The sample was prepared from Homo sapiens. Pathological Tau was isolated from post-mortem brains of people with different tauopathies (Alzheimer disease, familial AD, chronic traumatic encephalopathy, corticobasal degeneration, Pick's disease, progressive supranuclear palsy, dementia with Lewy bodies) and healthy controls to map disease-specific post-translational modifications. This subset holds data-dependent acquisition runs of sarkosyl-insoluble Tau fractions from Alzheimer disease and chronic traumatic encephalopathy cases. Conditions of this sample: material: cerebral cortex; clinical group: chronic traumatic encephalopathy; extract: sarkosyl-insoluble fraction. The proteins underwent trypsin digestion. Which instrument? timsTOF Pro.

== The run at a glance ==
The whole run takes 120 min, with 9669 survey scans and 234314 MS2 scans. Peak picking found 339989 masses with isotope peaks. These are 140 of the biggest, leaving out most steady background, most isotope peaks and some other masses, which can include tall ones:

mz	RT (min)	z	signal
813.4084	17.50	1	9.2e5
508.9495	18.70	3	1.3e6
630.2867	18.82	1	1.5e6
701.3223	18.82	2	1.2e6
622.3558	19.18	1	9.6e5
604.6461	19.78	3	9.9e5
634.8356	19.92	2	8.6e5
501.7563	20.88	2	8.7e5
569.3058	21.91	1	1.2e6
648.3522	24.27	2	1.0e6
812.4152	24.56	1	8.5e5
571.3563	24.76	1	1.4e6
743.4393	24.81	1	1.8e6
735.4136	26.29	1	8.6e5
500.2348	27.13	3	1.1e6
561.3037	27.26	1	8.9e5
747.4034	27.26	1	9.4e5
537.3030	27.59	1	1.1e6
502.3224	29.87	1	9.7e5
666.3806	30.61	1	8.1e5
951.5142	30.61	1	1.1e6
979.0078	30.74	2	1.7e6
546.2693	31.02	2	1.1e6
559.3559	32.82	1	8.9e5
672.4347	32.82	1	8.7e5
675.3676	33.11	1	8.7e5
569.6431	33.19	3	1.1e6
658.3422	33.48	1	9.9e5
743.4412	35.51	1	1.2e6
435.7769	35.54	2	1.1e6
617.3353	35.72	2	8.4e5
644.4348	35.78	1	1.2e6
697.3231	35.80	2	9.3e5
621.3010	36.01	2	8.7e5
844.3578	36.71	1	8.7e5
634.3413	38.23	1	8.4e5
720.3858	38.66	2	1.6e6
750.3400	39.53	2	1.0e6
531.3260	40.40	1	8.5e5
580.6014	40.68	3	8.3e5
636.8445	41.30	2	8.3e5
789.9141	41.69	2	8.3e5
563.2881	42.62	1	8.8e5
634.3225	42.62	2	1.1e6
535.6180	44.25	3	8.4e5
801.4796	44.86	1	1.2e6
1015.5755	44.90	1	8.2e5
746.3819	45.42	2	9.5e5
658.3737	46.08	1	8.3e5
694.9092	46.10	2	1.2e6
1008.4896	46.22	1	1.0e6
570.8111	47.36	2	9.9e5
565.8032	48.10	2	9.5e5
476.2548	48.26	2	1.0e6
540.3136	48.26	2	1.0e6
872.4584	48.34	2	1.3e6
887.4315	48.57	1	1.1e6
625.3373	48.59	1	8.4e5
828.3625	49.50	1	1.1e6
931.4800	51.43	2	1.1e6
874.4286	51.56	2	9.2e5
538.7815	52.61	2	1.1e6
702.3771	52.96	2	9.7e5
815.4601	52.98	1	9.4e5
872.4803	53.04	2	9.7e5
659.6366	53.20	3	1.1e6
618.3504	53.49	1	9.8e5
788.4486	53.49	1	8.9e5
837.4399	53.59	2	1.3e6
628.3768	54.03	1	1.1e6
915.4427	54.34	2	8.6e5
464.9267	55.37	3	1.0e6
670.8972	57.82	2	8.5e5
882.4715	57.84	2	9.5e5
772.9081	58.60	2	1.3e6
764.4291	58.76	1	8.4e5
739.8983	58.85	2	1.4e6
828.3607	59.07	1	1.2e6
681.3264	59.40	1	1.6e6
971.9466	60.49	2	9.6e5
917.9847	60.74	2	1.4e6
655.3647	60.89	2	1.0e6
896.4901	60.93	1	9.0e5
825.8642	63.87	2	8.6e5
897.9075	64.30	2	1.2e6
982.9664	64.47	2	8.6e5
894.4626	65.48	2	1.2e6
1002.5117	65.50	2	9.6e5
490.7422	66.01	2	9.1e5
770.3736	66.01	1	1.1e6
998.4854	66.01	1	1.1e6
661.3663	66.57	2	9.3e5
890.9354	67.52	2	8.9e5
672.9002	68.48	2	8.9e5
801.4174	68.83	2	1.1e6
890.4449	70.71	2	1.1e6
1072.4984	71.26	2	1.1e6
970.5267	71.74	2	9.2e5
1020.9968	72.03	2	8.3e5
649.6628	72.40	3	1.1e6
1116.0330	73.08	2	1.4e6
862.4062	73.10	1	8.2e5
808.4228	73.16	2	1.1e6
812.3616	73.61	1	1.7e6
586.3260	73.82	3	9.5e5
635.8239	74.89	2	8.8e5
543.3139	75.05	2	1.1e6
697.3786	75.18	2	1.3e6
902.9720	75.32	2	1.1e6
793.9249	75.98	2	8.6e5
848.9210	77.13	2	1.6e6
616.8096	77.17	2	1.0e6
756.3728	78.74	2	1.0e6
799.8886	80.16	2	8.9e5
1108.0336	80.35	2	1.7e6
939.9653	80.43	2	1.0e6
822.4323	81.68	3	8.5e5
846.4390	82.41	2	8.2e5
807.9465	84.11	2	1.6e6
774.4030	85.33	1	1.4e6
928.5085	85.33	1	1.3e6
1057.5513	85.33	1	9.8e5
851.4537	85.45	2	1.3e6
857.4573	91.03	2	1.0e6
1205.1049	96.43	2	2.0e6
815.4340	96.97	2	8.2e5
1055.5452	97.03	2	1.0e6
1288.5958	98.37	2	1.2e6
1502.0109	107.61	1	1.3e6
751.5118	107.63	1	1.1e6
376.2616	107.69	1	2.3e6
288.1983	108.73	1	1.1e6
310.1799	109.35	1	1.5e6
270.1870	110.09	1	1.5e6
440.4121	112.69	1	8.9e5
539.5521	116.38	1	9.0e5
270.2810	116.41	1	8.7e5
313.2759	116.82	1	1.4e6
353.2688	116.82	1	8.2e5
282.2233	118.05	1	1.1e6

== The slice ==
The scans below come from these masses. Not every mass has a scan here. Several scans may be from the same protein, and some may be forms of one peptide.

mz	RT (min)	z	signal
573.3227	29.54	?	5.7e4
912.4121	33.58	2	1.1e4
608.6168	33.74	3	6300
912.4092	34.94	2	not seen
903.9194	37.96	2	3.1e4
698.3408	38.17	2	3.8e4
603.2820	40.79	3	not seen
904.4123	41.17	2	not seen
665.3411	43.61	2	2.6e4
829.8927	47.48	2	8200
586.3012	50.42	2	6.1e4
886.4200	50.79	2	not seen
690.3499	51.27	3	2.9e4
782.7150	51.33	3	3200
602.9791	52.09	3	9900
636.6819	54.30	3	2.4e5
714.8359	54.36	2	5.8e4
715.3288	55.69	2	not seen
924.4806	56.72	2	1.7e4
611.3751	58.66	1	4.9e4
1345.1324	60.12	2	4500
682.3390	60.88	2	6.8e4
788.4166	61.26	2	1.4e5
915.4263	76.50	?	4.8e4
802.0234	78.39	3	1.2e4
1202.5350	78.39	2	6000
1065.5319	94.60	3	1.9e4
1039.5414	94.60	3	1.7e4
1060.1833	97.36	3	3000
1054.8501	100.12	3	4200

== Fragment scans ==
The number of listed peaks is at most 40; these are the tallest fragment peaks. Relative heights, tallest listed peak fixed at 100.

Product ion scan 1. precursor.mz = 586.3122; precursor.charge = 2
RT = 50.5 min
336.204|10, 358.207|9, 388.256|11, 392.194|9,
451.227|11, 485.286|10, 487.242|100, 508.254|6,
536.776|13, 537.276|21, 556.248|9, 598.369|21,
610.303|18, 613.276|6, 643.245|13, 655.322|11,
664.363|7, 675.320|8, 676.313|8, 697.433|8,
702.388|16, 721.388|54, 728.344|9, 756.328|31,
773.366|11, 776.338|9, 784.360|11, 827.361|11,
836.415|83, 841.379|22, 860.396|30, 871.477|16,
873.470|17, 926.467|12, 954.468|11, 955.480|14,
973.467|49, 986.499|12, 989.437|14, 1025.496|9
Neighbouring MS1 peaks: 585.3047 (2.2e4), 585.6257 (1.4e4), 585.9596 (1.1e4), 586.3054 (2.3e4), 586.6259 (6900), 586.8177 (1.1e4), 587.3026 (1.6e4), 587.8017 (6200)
Peak assignments: 388.256 is y4; 664.363 is y6; 721.388 is y7; 836.415 is y8; 973.467 is y9; 487.242 is y9^2; 536.776 is y10^2; 336.204 is b3; 451.227 is b4; 508.254 is b5; 655.322 is b6; 784.360 is b7; 841.379 is b8; 954.468 is b9; 1025.496 is b10; 955.480 is y9-H2O; 926.467 is a9
Interpretation: VVHDGFEGLAK 0.99

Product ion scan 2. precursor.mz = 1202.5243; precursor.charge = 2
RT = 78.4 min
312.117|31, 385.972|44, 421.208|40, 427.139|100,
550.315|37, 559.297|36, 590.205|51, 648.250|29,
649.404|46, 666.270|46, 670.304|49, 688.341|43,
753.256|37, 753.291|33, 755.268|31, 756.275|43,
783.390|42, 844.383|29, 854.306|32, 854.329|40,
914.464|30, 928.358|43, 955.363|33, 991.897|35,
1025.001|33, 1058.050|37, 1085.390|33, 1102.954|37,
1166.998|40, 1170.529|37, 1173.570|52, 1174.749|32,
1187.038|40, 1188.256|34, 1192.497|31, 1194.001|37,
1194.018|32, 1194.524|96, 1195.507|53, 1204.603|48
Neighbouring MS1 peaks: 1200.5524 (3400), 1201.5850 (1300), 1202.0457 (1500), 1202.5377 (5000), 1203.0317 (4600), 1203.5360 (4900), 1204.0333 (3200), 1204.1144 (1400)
Peak assignments: 670.304 is y6; 783.390 is y7; 1173.570 is y10; 312.117 is b2; 427.139 is b3; 590.205 is b4; 753.256 is b5; 854.306 is b6; 955.363 is b7; 1194.018 is prec-NH3^2
Interpretation: C[+71.0371]HDYYTTEFLYNLYSSEGK 0.99

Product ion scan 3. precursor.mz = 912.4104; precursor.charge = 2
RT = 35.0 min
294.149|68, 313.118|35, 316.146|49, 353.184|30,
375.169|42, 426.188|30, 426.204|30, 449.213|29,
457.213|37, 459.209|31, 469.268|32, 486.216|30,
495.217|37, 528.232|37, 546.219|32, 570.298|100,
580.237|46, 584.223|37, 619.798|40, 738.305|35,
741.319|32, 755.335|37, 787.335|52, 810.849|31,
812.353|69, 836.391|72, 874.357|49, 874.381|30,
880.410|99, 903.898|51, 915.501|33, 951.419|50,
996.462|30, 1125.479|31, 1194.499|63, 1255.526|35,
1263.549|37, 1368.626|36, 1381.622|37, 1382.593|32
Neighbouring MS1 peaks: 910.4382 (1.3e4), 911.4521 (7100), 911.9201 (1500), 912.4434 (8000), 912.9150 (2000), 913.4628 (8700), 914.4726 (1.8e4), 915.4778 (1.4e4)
Peak assignments: 294.149 is y2; 457.213 is y3; 570.298 is y4; 836.391 is y6; 951.419 is y7; 1194.499 is y9; 812.353 is y14^2; 316.146 is b3; 1125.479 is b11; 426.204 is b5-H2O; 880.410 is prec-CH4SO^2; 903.898 is prec-NH3^2; 495.217 is int N[+0.9840]HEI
Interpretation: SLDGASVNEN[+0.9840]HEIYM[+15.9949]K 0.95

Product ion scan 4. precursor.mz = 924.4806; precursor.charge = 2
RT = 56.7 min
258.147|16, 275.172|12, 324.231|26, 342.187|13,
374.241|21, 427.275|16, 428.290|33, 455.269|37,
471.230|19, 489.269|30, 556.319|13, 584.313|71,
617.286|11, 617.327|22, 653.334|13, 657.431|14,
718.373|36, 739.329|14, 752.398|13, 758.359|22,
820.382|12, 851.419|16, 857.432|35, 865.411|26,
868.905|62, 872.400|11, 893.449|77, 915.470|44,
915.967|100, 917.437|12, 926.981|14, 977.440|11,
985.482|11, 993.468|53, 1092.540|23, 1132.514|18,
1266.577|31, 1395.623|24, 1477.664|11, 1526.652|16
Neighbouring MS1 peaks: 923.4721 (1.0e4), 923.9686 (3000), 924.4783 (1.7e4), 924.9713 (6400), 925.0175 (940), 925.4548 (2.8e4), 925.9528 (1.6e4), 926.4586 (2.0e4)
Peak assignments: 275.172 is y2; 374.241 is y3; 324.231 is b3; 455.269 is b4; 584.313 is b5; 758.359 is b6; 857.432 is b7; 985.482 is b8; 851.419 is b14^2; 258.147 is y2-NH3; 427.275 is a4; 556.319 is a5; 915.470 is prec-H2O^2; 915.967 is prec-NH3^2; 342.187 is int PLM; 471.230 is int PLME
Interpretation: LPLMEC[+71.0371]VQMTKEVQK 0.95

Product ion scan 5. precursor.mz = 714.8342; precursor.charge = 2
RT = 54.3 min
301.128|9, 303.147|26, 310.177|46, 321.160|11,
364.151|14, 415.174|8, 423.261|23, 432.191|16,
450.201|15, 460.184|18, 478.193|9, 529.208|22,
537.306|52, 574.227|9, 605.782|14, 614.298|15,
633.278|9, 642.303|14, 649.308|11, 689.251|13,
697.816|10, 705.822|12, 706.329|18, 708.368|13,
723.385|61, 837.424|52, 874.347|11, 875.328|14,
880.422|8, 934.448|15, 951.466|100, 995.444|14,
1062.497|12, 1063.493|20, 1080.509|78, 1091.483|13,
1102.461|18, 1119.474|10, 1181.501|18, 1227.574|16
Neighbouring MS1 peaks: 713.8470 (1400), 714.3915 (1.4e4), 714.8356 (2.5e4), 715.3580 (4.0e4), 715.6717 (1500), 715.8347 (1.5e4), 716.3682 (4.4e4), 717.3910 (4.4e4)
Peak assignments: 310.177 is y2; 423.261 is y3; 537.306 is y4; 723.385 is y5; 837.424 is y6; 951.466 is y7; 1080.509 is y8; 1227.574 is y9; 614.298 is y9^2; 478.193 is b5; 1119.474 is b10; 934.448 is y7-NH3; 1062.497 is y8-H2O; 1063.493 is y8-NH3; 605.782 is y9-NH3^2; 460.184 is b5-H2O; 574.227 is b6-H2O; 689.251 is b7-NH3; 874.347 is b8-H2O; 875.328 is b8-NH3; 1102.461 is b10-NH3; 450.201 is a5; 705.822 is prec-H2O^2; 706.329 is prec-NH3^2; 301.128 is int NW; 364.151 is int SFE; 415.174 is int NNW
Interpretation: GGSFENNWNIYK 0.99

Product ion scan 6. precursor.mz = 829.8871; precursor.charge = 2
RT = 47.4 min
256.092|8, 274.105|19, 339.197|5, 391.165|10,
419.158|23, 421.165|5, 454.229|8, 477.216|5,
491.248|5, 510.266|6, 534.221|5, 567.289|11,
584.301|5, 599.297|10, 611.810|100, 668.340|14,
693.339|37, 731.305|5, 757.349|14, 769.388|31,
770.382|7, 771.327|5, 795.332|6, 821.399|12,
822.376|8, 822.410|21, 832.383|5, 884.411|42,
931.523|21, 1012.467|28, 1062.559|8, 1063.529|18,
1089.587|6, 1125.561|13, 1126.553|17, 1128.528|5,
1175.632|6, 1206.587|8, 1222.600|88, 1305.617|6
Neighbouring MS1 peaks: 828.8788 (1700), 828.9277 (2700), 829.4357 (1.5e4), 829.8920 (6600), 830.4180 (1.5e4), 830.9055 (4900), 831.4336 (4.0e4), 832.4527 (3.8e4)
Peak assignments: 510.266 is y4; 567.289 is y5; 668.340 is y6; 769.388 is y7; 884.411 is y8; 1012.467 is y9; 1125.561 is y10; 1222.600 is y11; 611.810 is y11^2; 693.339 is y12^2; 274.105 is b3; 534.221 is b5; 256.092 is b3-H2O; 419.158 is b4-H2O; 757.349 is b7-H2O; 454.229 is int PLQD
Interpretation: DASYPLQDTTGYTAR 0.99

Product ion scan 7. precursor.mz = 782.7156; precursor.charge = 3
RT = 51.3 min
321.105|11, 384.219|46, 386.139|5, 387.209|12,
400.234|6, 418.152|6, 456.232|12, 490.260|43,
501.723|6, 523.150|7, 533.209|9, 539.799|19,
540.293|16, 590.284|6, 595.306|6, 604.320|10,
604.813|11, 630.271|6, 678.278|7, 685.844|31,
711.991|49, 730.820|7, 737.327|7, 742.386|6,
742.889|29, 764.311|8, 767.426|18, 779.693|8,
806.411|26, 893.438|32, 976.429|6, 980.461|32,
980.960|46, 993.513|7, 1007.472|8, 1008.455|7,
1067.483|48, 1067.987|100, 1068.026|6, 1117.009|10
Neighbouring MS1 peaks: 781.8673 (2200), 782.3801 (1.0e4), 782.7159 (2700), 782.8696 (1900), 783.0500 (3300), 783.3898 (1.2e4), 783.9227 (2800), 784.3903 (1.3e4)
Peak assignments: 400.234 is y3; 767.426 is y6; 384.219 is y6^2; 490.260 is y8^2; 539.799 is y9^2; 604.320 is y10^2; 685.844 is y11^2; 742.386 is y12^2; 806.411 is y13^2; 893.438 is y14^2; 980.461 is y15^2; 1067.483 is y16^2; 711.991 is y16^3; 1117.009 is y17^2; 387.209 is b3; 976.429 is b7; 595.306 is y10-H2O^2; 980.960 is y15^2+i; 1067.987 is y16^2+i
Interpretation: LVC[+71.0371]C[+71.0371]C[+71.0371]QLYEVPDPNRPQR 0.99

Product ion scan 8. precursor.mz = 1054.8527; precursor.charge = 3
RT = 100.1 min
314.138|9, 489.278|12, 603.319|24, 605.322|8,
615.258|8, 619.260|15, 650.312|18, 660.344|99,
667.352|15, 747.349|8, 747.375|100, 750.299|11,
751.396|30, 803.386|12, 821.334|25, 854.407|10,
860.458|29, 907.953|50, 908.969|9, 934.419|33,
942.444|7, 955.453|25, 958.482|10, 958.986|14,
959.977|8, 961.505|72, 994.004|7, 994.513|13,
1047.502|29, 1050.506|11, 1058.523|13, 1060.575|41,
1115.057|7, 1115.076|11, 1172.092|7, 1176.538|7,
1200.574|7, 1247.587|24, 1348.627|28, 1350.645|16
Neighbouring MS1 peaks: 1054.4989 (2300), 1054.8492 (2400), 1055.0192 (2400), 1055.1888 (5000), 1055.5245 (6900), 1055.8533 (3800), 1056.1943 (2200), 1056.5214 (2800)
Peak assignments: 489.278 is y4; 603.319 is y5; 660.344 is y6; 747.375 is y7; 860.458 is y8; 961.505 is y9; 1060.575 is y10; 667.352 is y12^2; 751.396 is y14^2; 907.953 is y17^2; 958.482 is y18^2; 994.004 is y19^2; 1058.523 is y20^2; 1115.057 is y21^2; 619.260 is b6; 750.299 is b7; 821.334 is b8; 934.419 is b9; 1047.502 is b10; 1176.538 is b11; 1247.587 is b12; 1348.627 is b13; 958.986 is y18^2+i; 994.513 is y19^2+i
Interpretation: MGMEAVMALLEATPDTPAC[+71.0371]VVTLSGNQSVR 0.99

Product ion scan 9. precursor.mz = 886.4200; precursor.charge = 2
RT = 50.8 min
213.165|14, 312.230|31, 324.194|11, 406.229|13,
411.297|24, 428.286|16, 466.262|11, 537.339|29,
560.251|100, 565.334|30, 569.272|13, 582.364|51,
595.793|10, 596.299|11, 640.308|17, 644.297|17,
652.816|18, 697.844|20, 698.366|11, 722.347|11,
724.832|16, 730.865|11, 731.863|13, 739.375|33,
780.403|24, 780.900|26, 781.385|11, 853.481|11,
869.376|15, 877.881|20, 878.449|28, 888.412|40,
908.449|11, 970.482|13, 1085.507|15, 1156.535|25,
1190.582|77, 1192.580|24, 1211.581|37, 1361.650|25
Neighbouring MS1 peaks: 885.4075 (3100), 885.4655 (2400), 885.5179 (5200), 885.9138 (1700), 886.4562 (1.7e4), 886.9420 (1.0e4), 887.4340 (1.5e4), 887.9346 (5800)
Peak assignments: 970.482 is y9; 1085.507 is y10; 1156.535 is y11; 724.832 is y13^2; 324.194 is b3
Interpretation: [-17.0265]-QLVYEADGC[+71.0371]SPHGTLK 0.90
Probable second peptide in the scan: VIVVGNPANTNC[+71.0371]LTASK/2 at m/z 886.47, with 312.230 is b3; 406.229 is y4; 411.297 is b4; 582.364 is b6; 908.449 is y8; 1190.582 is y11; 1361.650 is y13

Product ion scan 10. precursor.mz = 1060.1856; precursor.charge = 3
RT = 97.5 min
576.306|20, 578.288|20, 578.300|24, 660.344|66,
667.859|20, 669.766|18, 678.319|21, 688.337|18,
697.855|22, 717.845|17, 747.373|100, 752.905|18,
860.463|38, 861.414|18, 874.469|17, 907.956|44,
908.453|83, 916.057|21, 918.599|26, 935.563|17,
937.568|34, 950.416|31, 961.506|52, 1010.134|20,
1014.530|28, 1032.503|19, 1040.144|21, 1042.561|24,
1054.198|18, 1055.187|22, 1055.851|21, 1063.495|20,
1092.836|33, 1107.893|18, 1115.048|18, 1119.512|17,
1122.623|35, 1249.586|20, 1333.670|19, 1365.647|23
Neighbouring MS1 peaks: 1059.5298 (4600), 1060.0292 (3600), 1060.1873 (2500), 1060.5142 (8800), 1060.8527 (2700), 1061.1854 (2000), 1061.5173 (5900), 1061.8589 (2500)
Against scan 8, this peptide measures about 16.00 Da heavier. The peaks in common include scan 8's y6, y7, y8, y9, y17^2 and y21^2. Moved by the same mass: that scan's b9 to 950.416, b10 to 1063.495.
Peak assignments: 660.344 is y6; 747.373 is y7; 860.463 is y8; 961.506 is y9; 1333.670 is y12; 907.956 is y17^2; 1115.048 is y21^2; 950.416 is b9; 1063.495 is b10; 1042.561 is y10-H2O; 908.453 is y17^2+i
Interpretation: MGMEAVM[+15.9949]ALLEATPDTPAC[+71.0371]VVTLSGNQSVR 0.55 or MGM[+15.9949]EAVMALLEATPDTPAC[+71.0371]VVTLSGNQSVR 0.30 or M[+15.9949]GMEAVMALLEATPDTPAC[+71.0371]VVTLSGNQSVR 0.05

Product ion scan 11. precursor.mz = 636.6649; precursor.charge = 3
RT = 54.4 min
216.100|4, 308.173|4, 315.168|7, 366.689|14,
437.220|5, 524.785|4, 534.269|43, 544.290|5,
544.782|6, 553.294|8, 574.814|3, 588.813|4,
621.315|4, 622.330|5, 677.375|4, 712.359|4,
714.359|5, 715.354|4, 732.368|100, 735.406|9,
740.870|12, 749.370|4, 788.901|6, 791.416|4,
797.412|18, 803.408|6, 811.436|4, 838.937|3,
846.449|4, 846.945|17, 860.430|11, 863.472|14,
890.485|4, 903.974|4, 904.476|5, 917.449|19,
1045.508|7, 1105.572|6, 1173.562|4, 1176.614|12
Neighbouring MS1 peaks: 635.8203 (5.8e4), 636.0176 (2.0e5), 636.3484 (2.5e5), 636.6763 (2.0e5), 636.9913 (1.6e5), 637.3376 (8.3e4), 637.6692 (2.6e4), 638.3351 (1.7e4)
Peak assignments: 437.220 is y3; 534.269 is y4; 732.368 is y6; 366.689 is y6^2; 803.408 is y7; 860.430 is y8; 917.449 is y9; 1045.508 is y10; 1173.562 is y11; 712.359 is y13^2; 740.870 is y14^2; 797.412 is y15^2; 846.945 is y16^2; 903.974 is y17^2; 216.100 is b2; 315.168 is b3; 622.330 is b6; 735.406 is b7; 863.472 is b8; 524.785 is b10^2; 1105.572 is b11; 553.294 is b11^2; 1176.614 is b12; 588.813 is b12^2; 714.359 is y6-H2O; 715.354 is y6-NH3; 788.901 is y15-NH3^2; 846.449 is b8-NH3; 544.290 is b11-H2O^2; 544.782 is b11-NH3^2; 308.173 is int LGH; 904.476 is y17^2+i
Interpretation: TNVLGHLQQGGAPTPFDR 0.99

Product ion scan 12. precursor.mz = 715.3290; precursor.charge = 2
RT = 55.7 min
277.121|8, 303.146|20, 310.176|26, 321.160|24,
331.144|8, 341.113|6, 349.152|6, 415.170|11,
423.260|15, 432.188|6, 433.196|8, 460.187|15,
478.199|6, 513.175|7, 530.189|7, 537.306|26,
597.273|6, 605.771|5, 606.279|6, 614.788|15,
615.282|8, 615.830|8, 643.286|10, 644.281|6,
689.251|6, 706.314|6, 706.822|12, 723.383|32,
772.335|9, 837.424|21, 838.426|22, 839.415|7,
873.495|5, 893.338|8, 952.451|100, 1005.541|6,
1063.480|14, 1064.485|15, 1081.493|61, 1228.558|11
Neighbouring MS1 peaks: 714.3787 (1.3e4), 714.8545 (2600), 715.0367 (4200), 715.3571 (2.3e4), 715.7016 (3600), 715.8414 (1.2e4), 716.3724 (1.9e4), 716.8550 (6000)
Against scan 5, this peptide measures about 0.99 Da heavier. The peaks in common include that scan's b5, y2, y3, y4, y5 and y6. Shifted by that mass, divided by the ion's charge: that scan's y7 to 952.451, y8 to 1081.493, y9 to 1228.558, y9^2 to 614.788.
Peak assignments: 310.176 is y2; 423.260 is y3; 537.306 is y4; 723.383 is y5; 837.424 is y6; 952.451 is y7; 1081.493 is y8; 1228.558 is y9; 614.788 is y9^2; 349.152 is b4; 478.199 is b5; 893.338 is b8; 1063.480 is y8-H2O; 1064.485 is y8-NH3; 605.771 is y9-H2O^2; 606.279 is y9-NH3^2; 331.144 is b4-H2O; 460.187 is b5-H2O; 689.251 is b7-H2O; 706.314 is prec-H2O^2; 706.822 is prec-NH3^2; 277.121 is int FE; 415.170 is int NWN; 838.426 is y6+i
Interpretation: GGSFEN[+0.9840]NWNIYK 0.90 or GGSFENN[+0.9840]WNIYK 0.05

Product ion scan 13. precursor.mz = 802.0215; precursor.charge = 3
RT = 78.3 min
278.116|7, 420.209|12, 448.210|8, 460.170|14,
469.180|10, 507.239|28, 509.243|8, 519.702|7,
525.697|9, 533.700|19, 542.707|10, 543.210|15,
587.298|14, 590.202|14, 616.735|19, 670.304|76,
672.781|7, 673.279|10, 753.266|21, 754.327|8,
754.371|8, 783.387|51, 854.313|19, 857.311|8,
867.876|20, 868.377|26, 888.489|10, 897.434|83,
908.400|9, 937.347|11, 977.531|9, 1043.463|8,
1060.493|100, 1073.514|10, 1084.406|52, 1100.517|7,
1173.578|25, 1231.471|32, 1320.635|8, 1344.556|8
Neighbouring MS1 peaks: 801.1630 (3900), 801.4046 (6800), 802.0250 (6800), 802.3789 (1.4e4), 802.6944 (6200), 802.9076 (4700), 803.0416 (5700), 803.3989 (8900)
The same neutral mass as scan 2, at another charge and at about the same time. Recurring here: that scan's b4, b5, b6, y6, y7 and y10.
Peak assignments: 420.209 is y4; 507.239 is y5; 670.304 is y6; 783.387 is y7; 897.434 is y8; 1060.493 is y9; 1173.578 is y10; 587.298 is y10^2; 1320.635 is y11; 590.202 is b4; 753.266 is b5; 854.313 is b6; 1084.406 is b8; 542.707 is b8^2; 1231.471 is b9; 1344.556 is b10; 672.781 is b10^2; 867.876 is b13^2; 1043.463 is y9-NH3; 937.347 is b7-H2O; 469.180 is b7-H2O^2; 533.700 is b8-H2O^2; 278.116 is int YN; 543.210 is int DYYT; 673.279 is b10^2+i; 868.377 is b13^2+i
Interpretation: C[+71.0371]HDYYTTEFLYNLYSSEGK 0.99

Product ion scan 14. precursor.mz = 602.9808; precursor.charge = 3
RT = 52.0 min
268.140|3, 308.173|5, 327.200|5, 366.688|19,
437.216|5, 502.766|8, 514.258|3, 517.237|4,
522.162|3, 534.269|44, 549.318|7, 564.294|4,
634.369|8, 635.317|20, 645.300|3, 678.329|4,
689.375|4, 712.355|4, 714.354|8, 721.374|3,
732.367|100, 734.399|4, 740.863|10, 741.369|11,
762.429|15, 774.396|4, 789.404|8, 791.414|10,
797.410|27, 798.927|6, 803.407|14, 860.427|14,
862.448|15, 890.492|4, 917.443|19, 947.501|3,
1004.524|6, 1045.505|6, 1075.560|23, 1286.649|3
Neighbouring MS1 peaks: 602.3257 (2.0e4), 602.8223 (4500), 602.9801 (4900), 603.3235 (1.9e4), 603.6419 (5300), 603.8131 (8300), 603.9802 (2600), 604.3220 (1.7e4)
Relative to scan 11, this peptide measures about 101.05 Da lighter. The peaks in common include scan 11's y6^2, y7, y8, y9, y10, y13^2, y14^2 and y15^2. Shifted by that mass, divided by the ion's charge: scan 11's b7 to 634.369 (b6 here), b8 to 762.429 (b7 here), b11 to 1004.524 (b10 here), b11^2 to 502.766 (b10^2 here), b12 to 1075.560 (b11 here).
Peak assignments: 437.216 is y3; 534.269 is y4; 635.317 is y5; 732.367 is y6; 366.688 is y6^2; 803.407 is y7; 860.427 is y8; 917.443 is y9; 1045.505 is y10; 1286.649 is y12; 712.355 is y13^2; 740.863 is y14^2; 797.410 is y15^2; 327.200 is b3; 634.369 is b6; 762.429 is b7; 890.492 is b8; 947.501 is b9; 1004.524 is b10; 502.766 is b10^2; 1075.560 is b11; 517.237 is y4-NH3; 714.354 is y6-H2O; 514.258 is y10-H2O^2; 308.173 is int LGH; 741.369 is y14^2+i
Interpretation: NVLGHLQQGGAPTPFDR 0.99

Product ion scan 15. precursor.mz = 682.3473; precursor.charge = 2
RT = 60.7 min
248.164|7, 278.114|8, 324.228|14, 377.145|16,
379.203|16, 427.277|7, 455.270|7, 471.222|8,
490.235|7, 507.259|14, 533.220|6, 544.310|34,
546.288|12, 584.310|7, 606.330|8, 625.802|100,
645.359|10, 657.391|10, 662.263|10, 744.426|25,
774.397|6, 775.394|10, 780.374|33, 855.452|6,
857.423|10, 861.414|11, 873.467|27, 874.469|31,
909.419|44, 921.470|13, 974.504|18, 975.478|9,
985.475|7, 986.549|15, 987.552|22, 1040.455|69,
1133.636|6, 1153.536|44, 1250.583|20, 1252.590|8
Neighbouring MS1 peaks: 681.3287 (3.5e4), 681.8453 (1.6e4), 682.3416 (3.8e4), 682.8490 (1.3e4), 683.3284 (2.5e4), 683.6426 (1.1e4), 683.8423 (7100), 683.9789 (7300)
Against scan 4, the neutral mass is about 484.27 Da lighter. Shared peaks include that scan's b3, b4, b5, b7 and b8.
Peak assignments: 248.164 is y2; 379.203 is y3; 507.259 is y4; 606.330 is y5; 780.374 is y6; 909.419 is y7; 1040.455 is y8; 1153.536 is y9; 1250.583 is y10; 625.802 is y10^2; 324.228 is b3; 455.270 is b4; 584.310 is b5; 857.423 is b7; 985.475 is b8; 490.235 is y4-NH3; 427.277 is a4; 533.220 is int C[+71.0371]VQM
Interpretation: LPLMEC[+71.0371]VQMTK 0.99
Probable second peptide in the scan: NDFIESLPNSVK/2 at m/z 681.85, with 377.145 is b3; 544.310 is y5; 657.391 is y6; 744.426 is y7; 873.467 is y8; 986.549 is y9

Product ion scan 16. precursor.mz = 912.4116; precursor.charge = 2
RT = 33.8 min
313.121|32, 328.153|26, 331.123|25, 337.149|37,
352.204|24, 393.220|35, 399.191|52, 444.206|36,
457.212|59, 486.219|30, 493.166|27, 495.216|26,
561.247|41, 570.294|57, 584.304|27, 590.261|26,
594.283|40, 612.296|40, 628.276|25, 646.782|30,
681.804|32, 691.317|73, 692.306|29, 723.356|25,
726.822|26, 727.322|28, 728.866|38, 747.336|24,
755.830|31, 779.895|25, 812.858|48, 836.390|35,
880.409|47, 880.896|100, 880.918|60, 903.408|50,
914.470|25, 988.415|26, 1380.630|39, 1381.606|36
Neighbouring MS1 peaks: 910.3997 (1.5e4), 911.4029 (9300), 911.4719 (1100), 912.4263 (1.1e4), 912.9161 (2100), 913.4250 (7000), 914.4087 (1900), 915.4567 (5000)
Peak assignments: 457.212 is y3; 570.294 is y4; 836.390 is y6; 1380.630 is y11; 444.206 is b5; 988.415 is b10; 681.804 is y11-H2O^2; 612.296 is b7-H2O; 727.322 is b8-NH3; 880.409 is prec-CH4SO^2; 903.408 is prec-H2O^2; 331.123 is int DGAS; 495.216 is int N[+0.9840]HEI; 880.918 is prec-CH4SO^2+i
Interpretation: SLDGASVNEN[+0.9840]HEIYM[+15.9949]K 0.20 or SLDGASVN[+0.9840]ENHEIYM[+15.9949]K 0.15

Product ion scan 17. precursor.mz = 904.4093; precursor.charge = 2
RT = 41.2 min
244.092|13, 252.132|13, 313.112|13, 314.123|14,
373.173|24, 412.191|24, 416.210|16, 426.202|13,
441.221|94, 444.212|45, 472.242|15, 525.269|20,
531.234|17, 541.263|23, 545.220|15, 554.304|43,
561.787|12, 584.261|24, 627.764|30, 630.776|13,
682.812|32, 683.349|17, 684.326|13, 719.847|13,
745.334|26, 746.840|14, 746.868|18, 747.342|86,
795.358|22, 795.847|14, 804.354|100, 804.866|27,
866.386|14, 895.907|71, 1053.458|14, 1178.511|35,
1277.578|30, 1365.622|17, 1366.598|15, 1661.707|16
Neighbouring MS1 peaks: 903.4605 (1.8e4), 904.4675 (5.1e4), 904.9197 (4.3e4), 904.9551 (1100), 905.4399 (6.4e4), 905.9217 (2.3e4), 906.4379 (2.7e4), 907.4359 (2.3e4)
Against scan 3, the neutral mass is about 16.00 Da lighter. Moved by the same mass, divided by the ion's charge: that scan's y3 to 441.221, y4 to 554.304, y9 to 1178.511, y14^2 to 804.354.
Peak assignments: 441.221 is y3; 554.304 is y4; 683.349 is y5; 1178.511 is y9; 1277.578 is y10; 682.812 is y11^2; 746.840 is y13^2; 804.354 is y14^2; 373.173 is b4; 444.212 is b5; 531.234 is b6; 745.334 is b8; 627.764 is b12^2; 1661.707 is b15; 630.776 is y10-NH3^2; 795.358 is y14-H2O^2; 795.847 is y14-NH3^2; 426.202 is b5-H2O; 895.907 is prec-NH3^2; 244.092 is int EN
Interpretation: SLDGASVN[+0.9840]ENHEIYMK 0.80 or SLDGASVNEN[+0.9840]HEIYMK 0.15

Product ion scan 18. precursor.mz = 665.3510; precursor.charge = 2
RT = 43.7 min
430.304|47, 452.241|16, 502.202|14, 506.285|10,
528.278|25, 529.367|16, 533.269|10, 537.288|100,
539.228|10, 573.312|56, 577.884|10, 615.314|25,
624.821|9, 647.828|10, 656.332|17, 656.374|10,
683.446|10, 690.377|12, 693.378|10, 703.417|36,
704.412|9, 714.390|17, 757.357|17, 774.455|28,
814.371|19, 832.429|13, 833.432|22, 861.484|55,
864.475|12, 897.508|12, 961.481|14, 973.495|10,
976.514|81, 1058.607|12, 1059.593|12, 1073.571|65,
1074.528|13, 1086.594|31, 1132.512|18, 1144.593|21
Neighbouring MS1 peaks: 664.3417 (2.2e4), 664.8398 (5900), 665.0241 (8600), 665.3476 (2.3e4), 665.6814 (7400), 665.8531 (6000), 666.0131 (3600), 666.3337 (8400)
Peak assignments: 430.304 is y4; 529.367 is y5; 703.417 is y6; 774.455 is y7; 861.484 is y8; 976.514 is y9; 1073.571 is y10; 537.288 is y10^2; 1144.593 is y11; 528.278 is y10-H2O^2; 656.332 is prec-H2O^2
Interpretation: ANAPDSAC[+71.0371]VIGLK 0.99

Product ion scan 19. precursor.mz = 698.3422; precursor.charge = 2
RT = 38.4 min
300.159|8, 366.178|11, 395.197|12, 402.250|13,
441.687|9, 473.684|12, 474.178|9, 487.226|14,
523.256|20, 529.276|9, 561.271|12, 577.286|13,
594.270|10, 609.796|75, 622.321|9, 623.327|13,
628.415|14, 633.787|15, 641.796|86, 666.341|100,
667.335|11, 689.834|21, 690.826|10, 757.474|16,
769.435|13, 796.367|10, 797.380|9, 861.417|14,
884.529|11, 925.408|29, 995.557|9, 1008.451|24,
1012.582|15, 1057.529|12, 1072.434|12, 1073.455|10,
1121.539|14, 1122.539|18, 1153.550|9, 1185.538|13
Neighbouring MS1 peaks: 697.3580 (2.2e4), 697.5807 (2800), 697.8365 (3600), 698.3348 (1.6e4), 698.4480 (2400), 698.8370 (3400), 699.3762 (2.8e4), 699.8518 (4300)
Relative to scan 15, the neutral mass is about 31.99 Da heavier. Shifted by that mass, divided by the ion's charge: scan 15's y8 to 1072.434, y9 to 1185.538, y10^2 to 641.796.
Peak assignments: 395.197 is y3; 523.256 is y4; 622.321 is y5; 796.367 is y6; 925.408 is y7; 1072.434 is y8; 1185.538 is y9; 641.796 is y10^2; 861.417 is y7-CH4SO; 1008.451 is y8-CH4SO; 1121.539 is y9-CH4SO; 609.796 is y10-CH4SO^2; 666.341 is prec-CH4SO^2; 689.834 is prec-NH3^2; 1122.539 is y9-CH4SO+i
Interpretation: LPLM[+15.9949]EC[+71.0371]VQM[+15.9949]TK 0.99

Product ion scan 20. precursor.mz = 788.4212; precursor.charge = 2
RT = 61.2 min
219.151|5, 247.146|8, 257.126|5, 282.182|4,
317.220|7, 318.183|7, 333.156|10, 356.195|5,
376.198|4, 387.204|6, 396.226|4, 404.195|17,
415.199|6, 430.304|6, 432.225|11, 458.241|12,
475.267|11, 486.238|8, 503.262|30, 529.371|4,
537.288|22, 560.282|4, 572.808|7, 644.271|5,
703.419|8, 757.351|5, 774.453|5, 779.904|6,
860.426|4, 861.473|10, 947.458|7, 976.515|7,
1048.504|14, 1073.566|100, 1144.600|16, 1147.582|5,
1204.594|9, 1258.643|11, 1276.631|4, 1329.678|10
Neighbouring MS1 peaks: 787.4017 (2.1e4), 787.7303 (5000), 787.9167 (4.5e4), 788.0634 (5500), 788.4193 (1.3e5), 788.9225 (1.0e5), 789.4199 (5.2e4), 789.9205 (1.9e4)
Compared with scan 18, the neutral mass is about 246.14 Da heavier. Shared peaks include scan 18's y5, y6, y7, y8, y9, y10, y10^2 and y11.
Peak assignments: 317.220 is y3; 430.304 is y4; 529.371 is y5; 703.419 is y6; 774.453 is y7; 861.473 is y8; 976.515 is y9; 1073.566 is y10; 537.288 is y10^2; 1144.600 is y11; 572.808 is y11^2; 1258.643 is y12; 1329.678 is y13; 247.146 is b2; 318.183 is b3; 432.225 is b4; 503.262 is b5; 415.199 is b4-NH3; 486.238 is b5-NH3; 219.151 is a2; 475.267 is a5; 779.904 is prec-NH3^2; 257.126 is int ANA; 333.156 is int FAN; 387.204 is int C[+71.0371]VI; 404.195 is int FANA; 458.241 is int AC[+71.0371]VI; 644.271 is int PDSAC[+71.0371]V
Interpretation: VFANAPDSAC[+71.0371]VIGLK 0.99

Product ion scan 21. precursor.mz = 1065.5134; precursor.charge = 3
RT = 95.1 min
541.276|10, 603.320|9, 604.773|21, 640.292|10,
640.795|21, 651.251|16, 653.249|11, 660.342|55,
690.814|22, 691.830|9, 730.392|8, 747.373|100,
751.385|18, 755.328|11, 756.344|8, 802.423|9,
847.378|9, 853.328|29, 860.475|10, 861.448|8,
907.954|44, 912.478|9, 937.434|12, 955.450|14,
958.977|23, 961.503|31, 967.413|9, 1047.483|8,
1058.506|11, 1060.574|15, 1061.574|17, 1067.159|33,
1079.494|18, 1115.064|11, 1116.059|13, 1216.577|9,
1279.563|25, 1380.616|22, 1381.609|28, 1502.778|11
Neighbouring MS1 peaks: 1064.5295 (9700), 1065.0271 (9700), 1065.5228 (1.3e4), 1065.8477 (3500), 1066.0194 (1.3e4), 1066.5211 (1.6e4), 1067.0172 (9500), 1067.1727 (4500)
Compared with scan 8, this peptide measures about 31.98 Da heavier. The peaks in common include that scan's y6, y7, y9, y10, y14^2, y17^2, y20^2 and y21^2. Shifted by that mass: scan 8's b6 to 651.251, b8 to 853.328, b10 to 1079.494, b12 to 1279.563, b13 to 1380.616.
Peak assignments: 603.320 is y5; 660.342 is y6; 747.373 is y7; 961.503 is y9; 1060.574 is y10; 751.385 is y14^2; 907.954 is y17^2; 1058.506 is y20^2; 1115.064 is y21^2; 651.251 is b6; 853.328 is b8; 1079.494 is b10; 1279.563 is b12; 1380.616 is b13; 541.276 is int PAC[+71.0371]VV; 1061.574 is y10+i; 1381.609 is b13+i
Interpretation: M[+15.9949]GM[+15.9949]EAVMALLEATPDTPAC[+71.0371]VVTLSGNQSVR 0.80 or M[+15.9949]GMEAVM[+15.9949]ALLEATPDTPAC[+71.0371]VVTLSGNQSVR 0.05

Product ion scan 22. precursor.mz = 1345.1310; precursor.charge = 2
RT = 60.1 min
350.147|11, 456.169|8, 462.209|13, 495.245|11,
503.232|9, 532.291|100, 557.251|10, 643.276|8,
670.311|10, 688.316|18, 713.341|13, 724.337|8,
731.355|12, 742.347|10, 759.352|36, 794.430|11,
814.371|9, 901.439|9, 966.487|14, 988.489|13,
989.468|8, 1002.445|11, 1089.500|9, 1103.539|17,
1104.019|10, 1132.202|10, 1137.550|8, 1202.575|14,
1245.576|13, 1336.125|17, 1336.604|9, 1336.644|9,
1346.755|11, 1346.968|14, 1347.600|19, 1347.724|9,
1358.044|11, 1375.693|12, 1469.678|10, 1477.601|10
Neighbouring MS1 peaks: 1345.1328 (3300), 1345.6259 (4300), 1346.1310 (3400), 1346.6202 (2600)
Peak assignments: 532.291 is y4; 901.439 is y8; 988.489 is y9; 1202.575 is y11; 731.355 is y14^2; 688.316 is b7; 759.352 is b8; 670.311 is b7-H2O; 1469.678 is b16-H2O; 1336.125 is prec-H2O^2; 1336.604 is prec-NH3^2
Interpretation: TVSVEGDAPGSDLSTAVDSPGSQPPYR 0.90

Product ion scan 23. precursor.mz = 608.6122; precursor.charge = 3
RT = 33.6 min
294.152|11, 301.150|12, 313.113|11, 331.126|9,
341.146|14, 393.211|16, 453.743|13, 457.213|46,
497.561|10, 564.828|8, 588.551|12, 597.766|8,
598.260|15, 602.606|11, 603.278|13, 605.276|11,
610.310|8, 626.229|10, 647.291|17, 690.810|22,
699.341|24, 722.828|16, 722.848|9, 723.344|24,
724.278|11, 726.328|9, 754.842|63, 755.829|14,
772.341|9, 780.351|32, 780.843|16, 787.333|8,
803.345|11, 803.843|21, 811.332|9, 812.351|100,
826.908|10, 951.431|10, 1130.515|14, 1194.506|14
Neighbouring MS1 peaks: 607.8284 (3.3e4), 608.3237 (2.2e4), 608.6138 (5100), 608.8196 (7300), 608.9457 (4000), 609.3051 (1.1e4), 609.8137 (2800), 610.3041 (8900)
The same neutral mass as scan 3, at another charge. Recurring here: that scan's y2, y3, y7, y9 and y14^2.
Peak assignments: 294.152 is y2; 457.213 is y3; 699.341 is y5; 951.431 is y7; 1194.506 is y9; 597.766 is y9^2; 647.291 is y10^2; 690.810 is y11^2; 726.328 is y12^2; 754.842 is y13^2; 812.351 is y14^2; 393.211 is y3-CH4SO; 1130.515 is y9-CH4SO; 780.351 is y14-CH4SO^2; 803.345 is y14-H2O^2; 803.843 is y14-NH3^2; 602.606 is prec-H2O^3; 301.150 is int SVN; 331.126 is int DGAS
Interpretation: SLDGASVNEN[+0.9840]HEIYM[+15.9949]K 0.85 or SLDGASVN[+0.9840]ENHEIYM[+15.9949]K 0.10

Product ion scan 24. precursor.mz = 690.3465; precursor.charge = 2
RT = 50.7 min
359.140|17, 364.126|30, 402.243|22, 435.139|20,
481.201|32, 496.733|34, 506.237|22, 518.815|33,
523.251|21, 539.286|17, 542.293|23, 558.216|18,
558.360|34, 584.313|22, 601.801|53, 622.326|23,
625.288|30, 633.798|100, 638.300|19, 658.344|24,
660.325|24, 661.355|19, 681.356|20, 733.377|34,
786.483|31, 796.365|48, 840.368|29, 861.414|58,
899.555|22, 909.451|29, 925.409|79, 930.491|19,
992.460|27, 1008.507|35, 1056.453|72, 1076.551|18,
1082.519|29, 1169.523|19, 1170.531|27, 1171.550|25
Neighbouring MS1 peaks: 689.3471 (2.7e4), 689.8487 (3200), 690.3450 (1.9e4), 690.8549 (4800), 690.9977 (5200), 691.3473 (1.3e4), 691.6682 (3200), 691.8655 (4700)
Relative to scan 19, this peptide measures about 15.99 Da lighter. The peaks in common include scan 19's y4, y5, y6 and y7. Moved by the same mass, divided by the ion's charge: that scan's y8 to 1056.453, y9 to 1169.523, y10^2 to 633.798.
Peak assignments: 523.251 is y4; 622.326 is y5; 796.365 is y6; 925.409 is y7; 1056.453 is y8; 1169.523 is y9; 633.798 is y10^2; 584.313 is b5; 506.237 is y4-NH3; 861.414 is y7-CH4SO; 601.801 is y10-CH4SO^2; 625.288 is y10-NH3^2; 658.344 is prec-CH4SO^2; 435.139 is int MEC[+71.0371]; 1170.531 is y9+i
Interpretation: LPLMEC[+71.0371]VQM[+15.9949]TK 0.99

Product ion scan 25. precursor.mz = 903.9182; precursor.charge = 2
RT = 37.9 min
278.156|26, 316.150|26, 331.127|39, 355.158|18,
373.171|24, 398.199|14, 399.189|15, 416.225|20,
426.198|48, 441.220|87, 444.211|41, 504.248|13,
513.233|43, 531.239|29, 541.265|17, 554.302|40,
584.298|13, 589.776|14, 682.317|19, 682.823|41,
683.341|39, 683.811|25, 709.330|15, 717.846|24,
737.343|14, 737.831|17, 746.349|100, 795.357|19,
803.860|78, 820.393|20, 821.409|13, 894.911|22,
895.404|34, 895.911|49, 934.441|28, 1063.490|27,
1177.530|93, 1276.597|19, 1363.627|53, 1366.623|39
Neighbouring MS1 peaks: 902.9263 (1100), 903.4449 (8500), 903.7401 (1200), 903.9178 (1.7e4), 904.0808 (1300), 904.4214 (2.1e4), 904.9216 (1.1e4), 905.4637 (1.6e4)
Against scan 3, the neutral mass is about 16.98 Da lighter. The peaks in common include that scan's b3. Shifted by that mass, divided by the ion's charge: that scan's y7 to 934.441, y9 to 1177.530, y14^2 to 803.860.
Peak assignments: 278.156 is y2; 441.220 is y3; 554.302 is y4; 683.341 is y5; 820.393 is y6; 934.441 is y7; 1063.490 is y8; 1177.530 is y9; 1276.597 is y10; 1363.627 is y11; 682.317 is y11^2; 717.846 is y12^2; 746.349 is y13^2; 803.860 is y14^2; 316.150 is b3; 373.171 is b4; 444.211 is b5; 531.239 is b6; 1366.623 is b13; 683.811 is b13^2; 709.330 is y12-NH3^2; 737.343 is y13-H2O^2; 737.831 is y13-NH3^2; 795.357 is y14-NH3^2; 355.158 is b4-H2O; 426.198 is b5-H2O; 513.233 is b6-H2O; 894.911 is prec-H2O^2; 895.404 is prec-NH3^2; 331.127 is int DGAS; 895.911 is prec-NH3^2+i
Interpretation: SLDGASVNENHEIYMK 0.99

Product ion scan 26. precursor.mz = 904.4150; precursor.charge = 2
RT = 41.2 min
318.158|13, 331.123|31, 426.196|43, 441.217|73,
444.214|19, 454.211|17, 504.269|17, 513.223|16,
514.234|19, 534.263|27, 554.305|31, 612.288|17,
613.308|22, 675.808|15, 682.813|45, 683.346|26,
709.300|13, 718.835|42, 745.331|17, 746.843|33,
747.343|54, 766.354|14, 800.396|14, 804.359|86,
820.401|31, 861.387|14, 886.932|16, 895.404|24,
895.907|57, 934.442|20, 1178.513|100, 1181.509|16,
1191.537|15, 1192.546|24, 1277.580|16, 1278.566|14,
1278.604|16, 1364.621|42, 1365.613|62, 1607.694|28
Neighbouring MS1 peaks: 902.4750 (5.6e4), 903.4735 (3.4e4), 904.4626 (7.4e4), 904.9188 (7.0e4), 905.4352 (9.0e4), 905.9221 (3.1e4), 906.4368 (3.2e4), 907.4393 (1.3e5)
Compared with scan 25, this peptide measures about 0.99 Da heavier. Shared peaks include that scan's b5, y3, y4, y5, y6 and y7. Shifted by that mass, divided by the ion's charge: that scan's y9 to 1178.513, y10 to 1277.580, y11 to 1364.621, y11^2 to 682.813, y13^2 to 746.843.
Peak assignments: 441.217 is y3; 554.305 is y4; 683.346 is y5; 820.401 is y6; 934.442 is y7; 1178.513 is y9; 1277.580 is y10; 1364.621 is y11; 682.813 is y11^2; 746.843 is y13^2; 1607.694 is y14; 804.359 is y14^2; 444.214 is b5; 745.331 is b8; 426.196 is b5-H2O; 513.223 is b6-H2O; 612.288 is b7-H2O; 895.404 is prec-H2O^2; 895.907 is prec-NH3^2; 331.123 is int DGAS; 747.343 is y13^2+i; 1365.613 is y11+i
Interpretation: SLDGASVN[+0.9840]ENHEIYMK 0.98

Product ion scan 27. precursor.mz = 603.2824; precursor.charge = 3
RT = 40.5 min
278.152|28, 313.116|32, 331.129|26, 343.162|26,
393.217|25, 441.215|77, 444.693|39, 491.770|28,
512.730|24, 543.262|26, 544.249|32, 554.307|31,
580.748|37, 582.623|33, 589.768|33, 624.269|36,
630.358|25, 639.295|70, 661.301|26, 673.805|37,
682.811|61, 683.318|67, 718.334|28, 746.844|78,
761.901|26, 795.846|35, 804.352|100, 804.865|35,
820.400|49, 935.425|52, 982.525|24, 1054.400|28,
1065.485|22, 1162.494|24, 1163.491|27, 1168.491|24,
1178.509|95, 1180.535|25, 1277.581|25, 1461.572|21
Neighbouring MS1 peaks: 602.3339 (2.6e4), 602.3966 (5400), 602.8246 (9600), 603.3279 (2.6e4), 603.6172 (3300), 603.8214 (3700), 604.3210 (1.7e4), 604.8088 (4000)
The same neutral mass as scan 26, at another charge. A modification may sit on another residue here, which would move the fragments between the two sites. Shared peaks include scan 26's y3, y4, y6, y9, y10, y11^2, y13^2 and y14^2.
Peak assignments: 278.152 is y2; 441.215 is y3; 554.307 is y4; 820.400 is y6; 935.425 is y7; 1178.509 is y9; 589.768 is y9^2; 1277.581 is y10; 639.295 is y10^2; 682.811 is y11^2; 718.334 is y12^2; 746.844 is y13^2; 804.352 is y14^2; 580.748 is y9-H2O^2; 673.805 is y11-H2O^2; 795.846 is y14-NH3^2; 343.162 is int VNE; 683.318 is y11^2+i
Interpretation: SLDGASVNEN[+0.9840]HEIYMK 0.95

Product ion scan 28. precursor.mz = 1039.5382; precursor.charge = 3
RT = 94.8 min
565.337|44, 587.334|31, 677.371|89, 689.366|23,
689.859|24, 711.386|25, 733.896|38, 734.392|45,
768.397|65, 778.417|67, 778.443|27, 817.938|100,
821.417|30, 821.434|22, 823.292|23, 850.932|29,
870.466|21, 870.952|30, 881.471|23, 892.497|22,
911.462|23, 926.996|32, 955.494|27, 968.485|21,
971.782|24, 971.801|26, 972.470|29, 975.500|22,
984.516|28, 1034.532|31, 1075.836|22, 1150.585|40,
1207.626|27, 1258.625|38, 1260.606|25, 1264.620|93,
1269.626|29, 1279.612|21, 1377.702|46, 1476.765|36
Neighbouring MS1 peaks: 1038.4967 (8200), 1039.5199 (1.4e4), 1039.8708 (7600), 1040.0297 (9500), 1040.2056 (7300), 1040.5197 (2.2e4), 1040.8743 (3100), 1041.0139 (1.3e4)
Peak assignments: 677.371 is y6; 778.417 is y7; 1150.585 is y11; 1207.626 is y12; 1264.620 is y13; 1377.702 is y14; 689.366 is y14^2; 1476.765 is y15; 968.485 is b9; 733.896 is b14^2; 870.466 is b16^2; 926.996 is b17^2; 955.494 is b18^2; 975.500 is b19-NH3^2; 734.392 is b14^2+i
Interpretation: AAAYNLVQHGITNLC[+71.0371]VIGGDGSLTGANIFR 0.90

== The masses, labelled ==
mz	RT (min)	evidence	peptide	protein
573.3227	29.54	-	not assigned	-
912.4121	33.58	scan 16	SLDGASVNEN[+0.9840]HEIYM[+15.9949]K (only a guess)	EPB41L3 (or a close relative), if the peptide is right
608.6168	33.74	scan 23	SLDGASVNEN[+0.9840]HEIYM[+15.9949]K (site uncertain)	EPB41L3 (or a close relative)
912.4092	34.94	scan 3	SLDGASVNEN[+0.9840]HEIYM[+15.9949]K	EPB41L3 (or a close relative)
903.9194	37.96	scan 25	SLDGASVNENHEIYMK	EPB41L3 (or a close relative)
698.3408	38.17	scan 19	LPLM[+15.9949]EC[+71.0371]VQM[+15.9949]TK	PFKL
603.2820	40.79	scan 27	SLDGASVNEN[+0.9840]HEIYMK	EPB41L3 (or a close relative)
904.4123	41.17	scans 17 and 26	SLDGASVN[+0.9840]ENHEIYMK	EPB41L3 (or a close relative)
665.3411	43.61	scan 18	ANAPDSAC[+71.0371]VIGLK	PFKL
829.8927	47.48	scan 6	DASYPLQDTTGYTAR	IQSEC2
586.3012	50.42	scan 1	VVHDGFEGLAK	PFKL (or a close relative)
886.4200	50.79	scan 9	[-17.0265]-QLVYEADGC[+71.0371]SPHGTLK	IQSEC2
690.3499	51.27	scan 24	LPLMEC[+71.0371]VQM[+15.9949]TK	PFKL
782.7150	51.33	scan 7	LVC[+71.0371]C[+71.0371]C[+71.0371]QLYEVPDPNRPQR	IQSEC2
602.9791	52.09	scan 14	NVLGHLQQGGAPTPFDR	PFKL
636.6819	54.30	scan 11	TNVLGHLQQGGAPTPFDR	PFKL
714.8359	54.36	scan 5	GGSFENNWNIYK	PFKL
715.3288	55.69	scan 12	GGSFEN[+0.9840]NWNIYK (site uncertain)	PFKL
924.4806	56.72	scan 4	LPLMEC[+71.0371]VQMTKEVQK	PFKL
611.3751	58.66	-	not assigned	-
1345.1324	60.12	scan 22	TVSVEGDAPGSDLSTAVDSPGSQPPYR	IQSEC2
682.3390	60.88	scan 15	LPLMEC[+71.0371]VQMTK	PFKL
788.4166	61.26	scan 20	VFANAPDSAC[+71.0371]VIGLK	PFKL
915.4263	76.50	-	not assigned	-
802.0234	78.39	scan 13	C[+71.0371]HDYYTTEFLYNLYSSEGK	PFKL
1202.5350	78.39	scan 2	C[+71.0371]HDYYTTEFLYNLYSSEGK	PFKL
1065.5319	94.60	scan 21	M[+15.9949]GM[+15.9949]EAVMALLEATPDTPAC[+71.0371]VVTLSGNQSVR (site uncertain)	PFKL
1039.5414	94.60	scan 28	AAAYNLVQHGITNLC[+71.0371]VIGGDGSLTGANIFR	PFKL
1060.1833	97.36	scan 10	MGMEAVM[+15.9949]ALLEATPDTPAC[+71.0371]VVTLSGNQSVR (site uncertain)	PFKL
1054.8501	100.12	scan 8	MGMEAVMALLEATPDTPAC[+71.0371]VVTLSGNQSVR	PFKL

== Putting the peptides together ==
- Scans 1, 2, 4, 5, 8, 10, 11, 12, 13, 14, 15, 18, 19, 20, 21, 24 and 28: 11 peptides of ATP-dependent 6-phosphofructokinase, liver type (PFKL, P17858). These scans cover residues 100-129, 316-360, 375-386, 434-444, 630-648, 655-672 and 699-713 of its 780 residues. 1 of the peptides could also come from a close relative.
- Scans 6, 7, 9 and 22: 4 peptides of IQ motif and SEC7 domain-containing protein 2 (IQSEC2, Q5JU85). These scans cover residues 136-150, 244-270, 618-633 and 972-989 of its 1488 residues.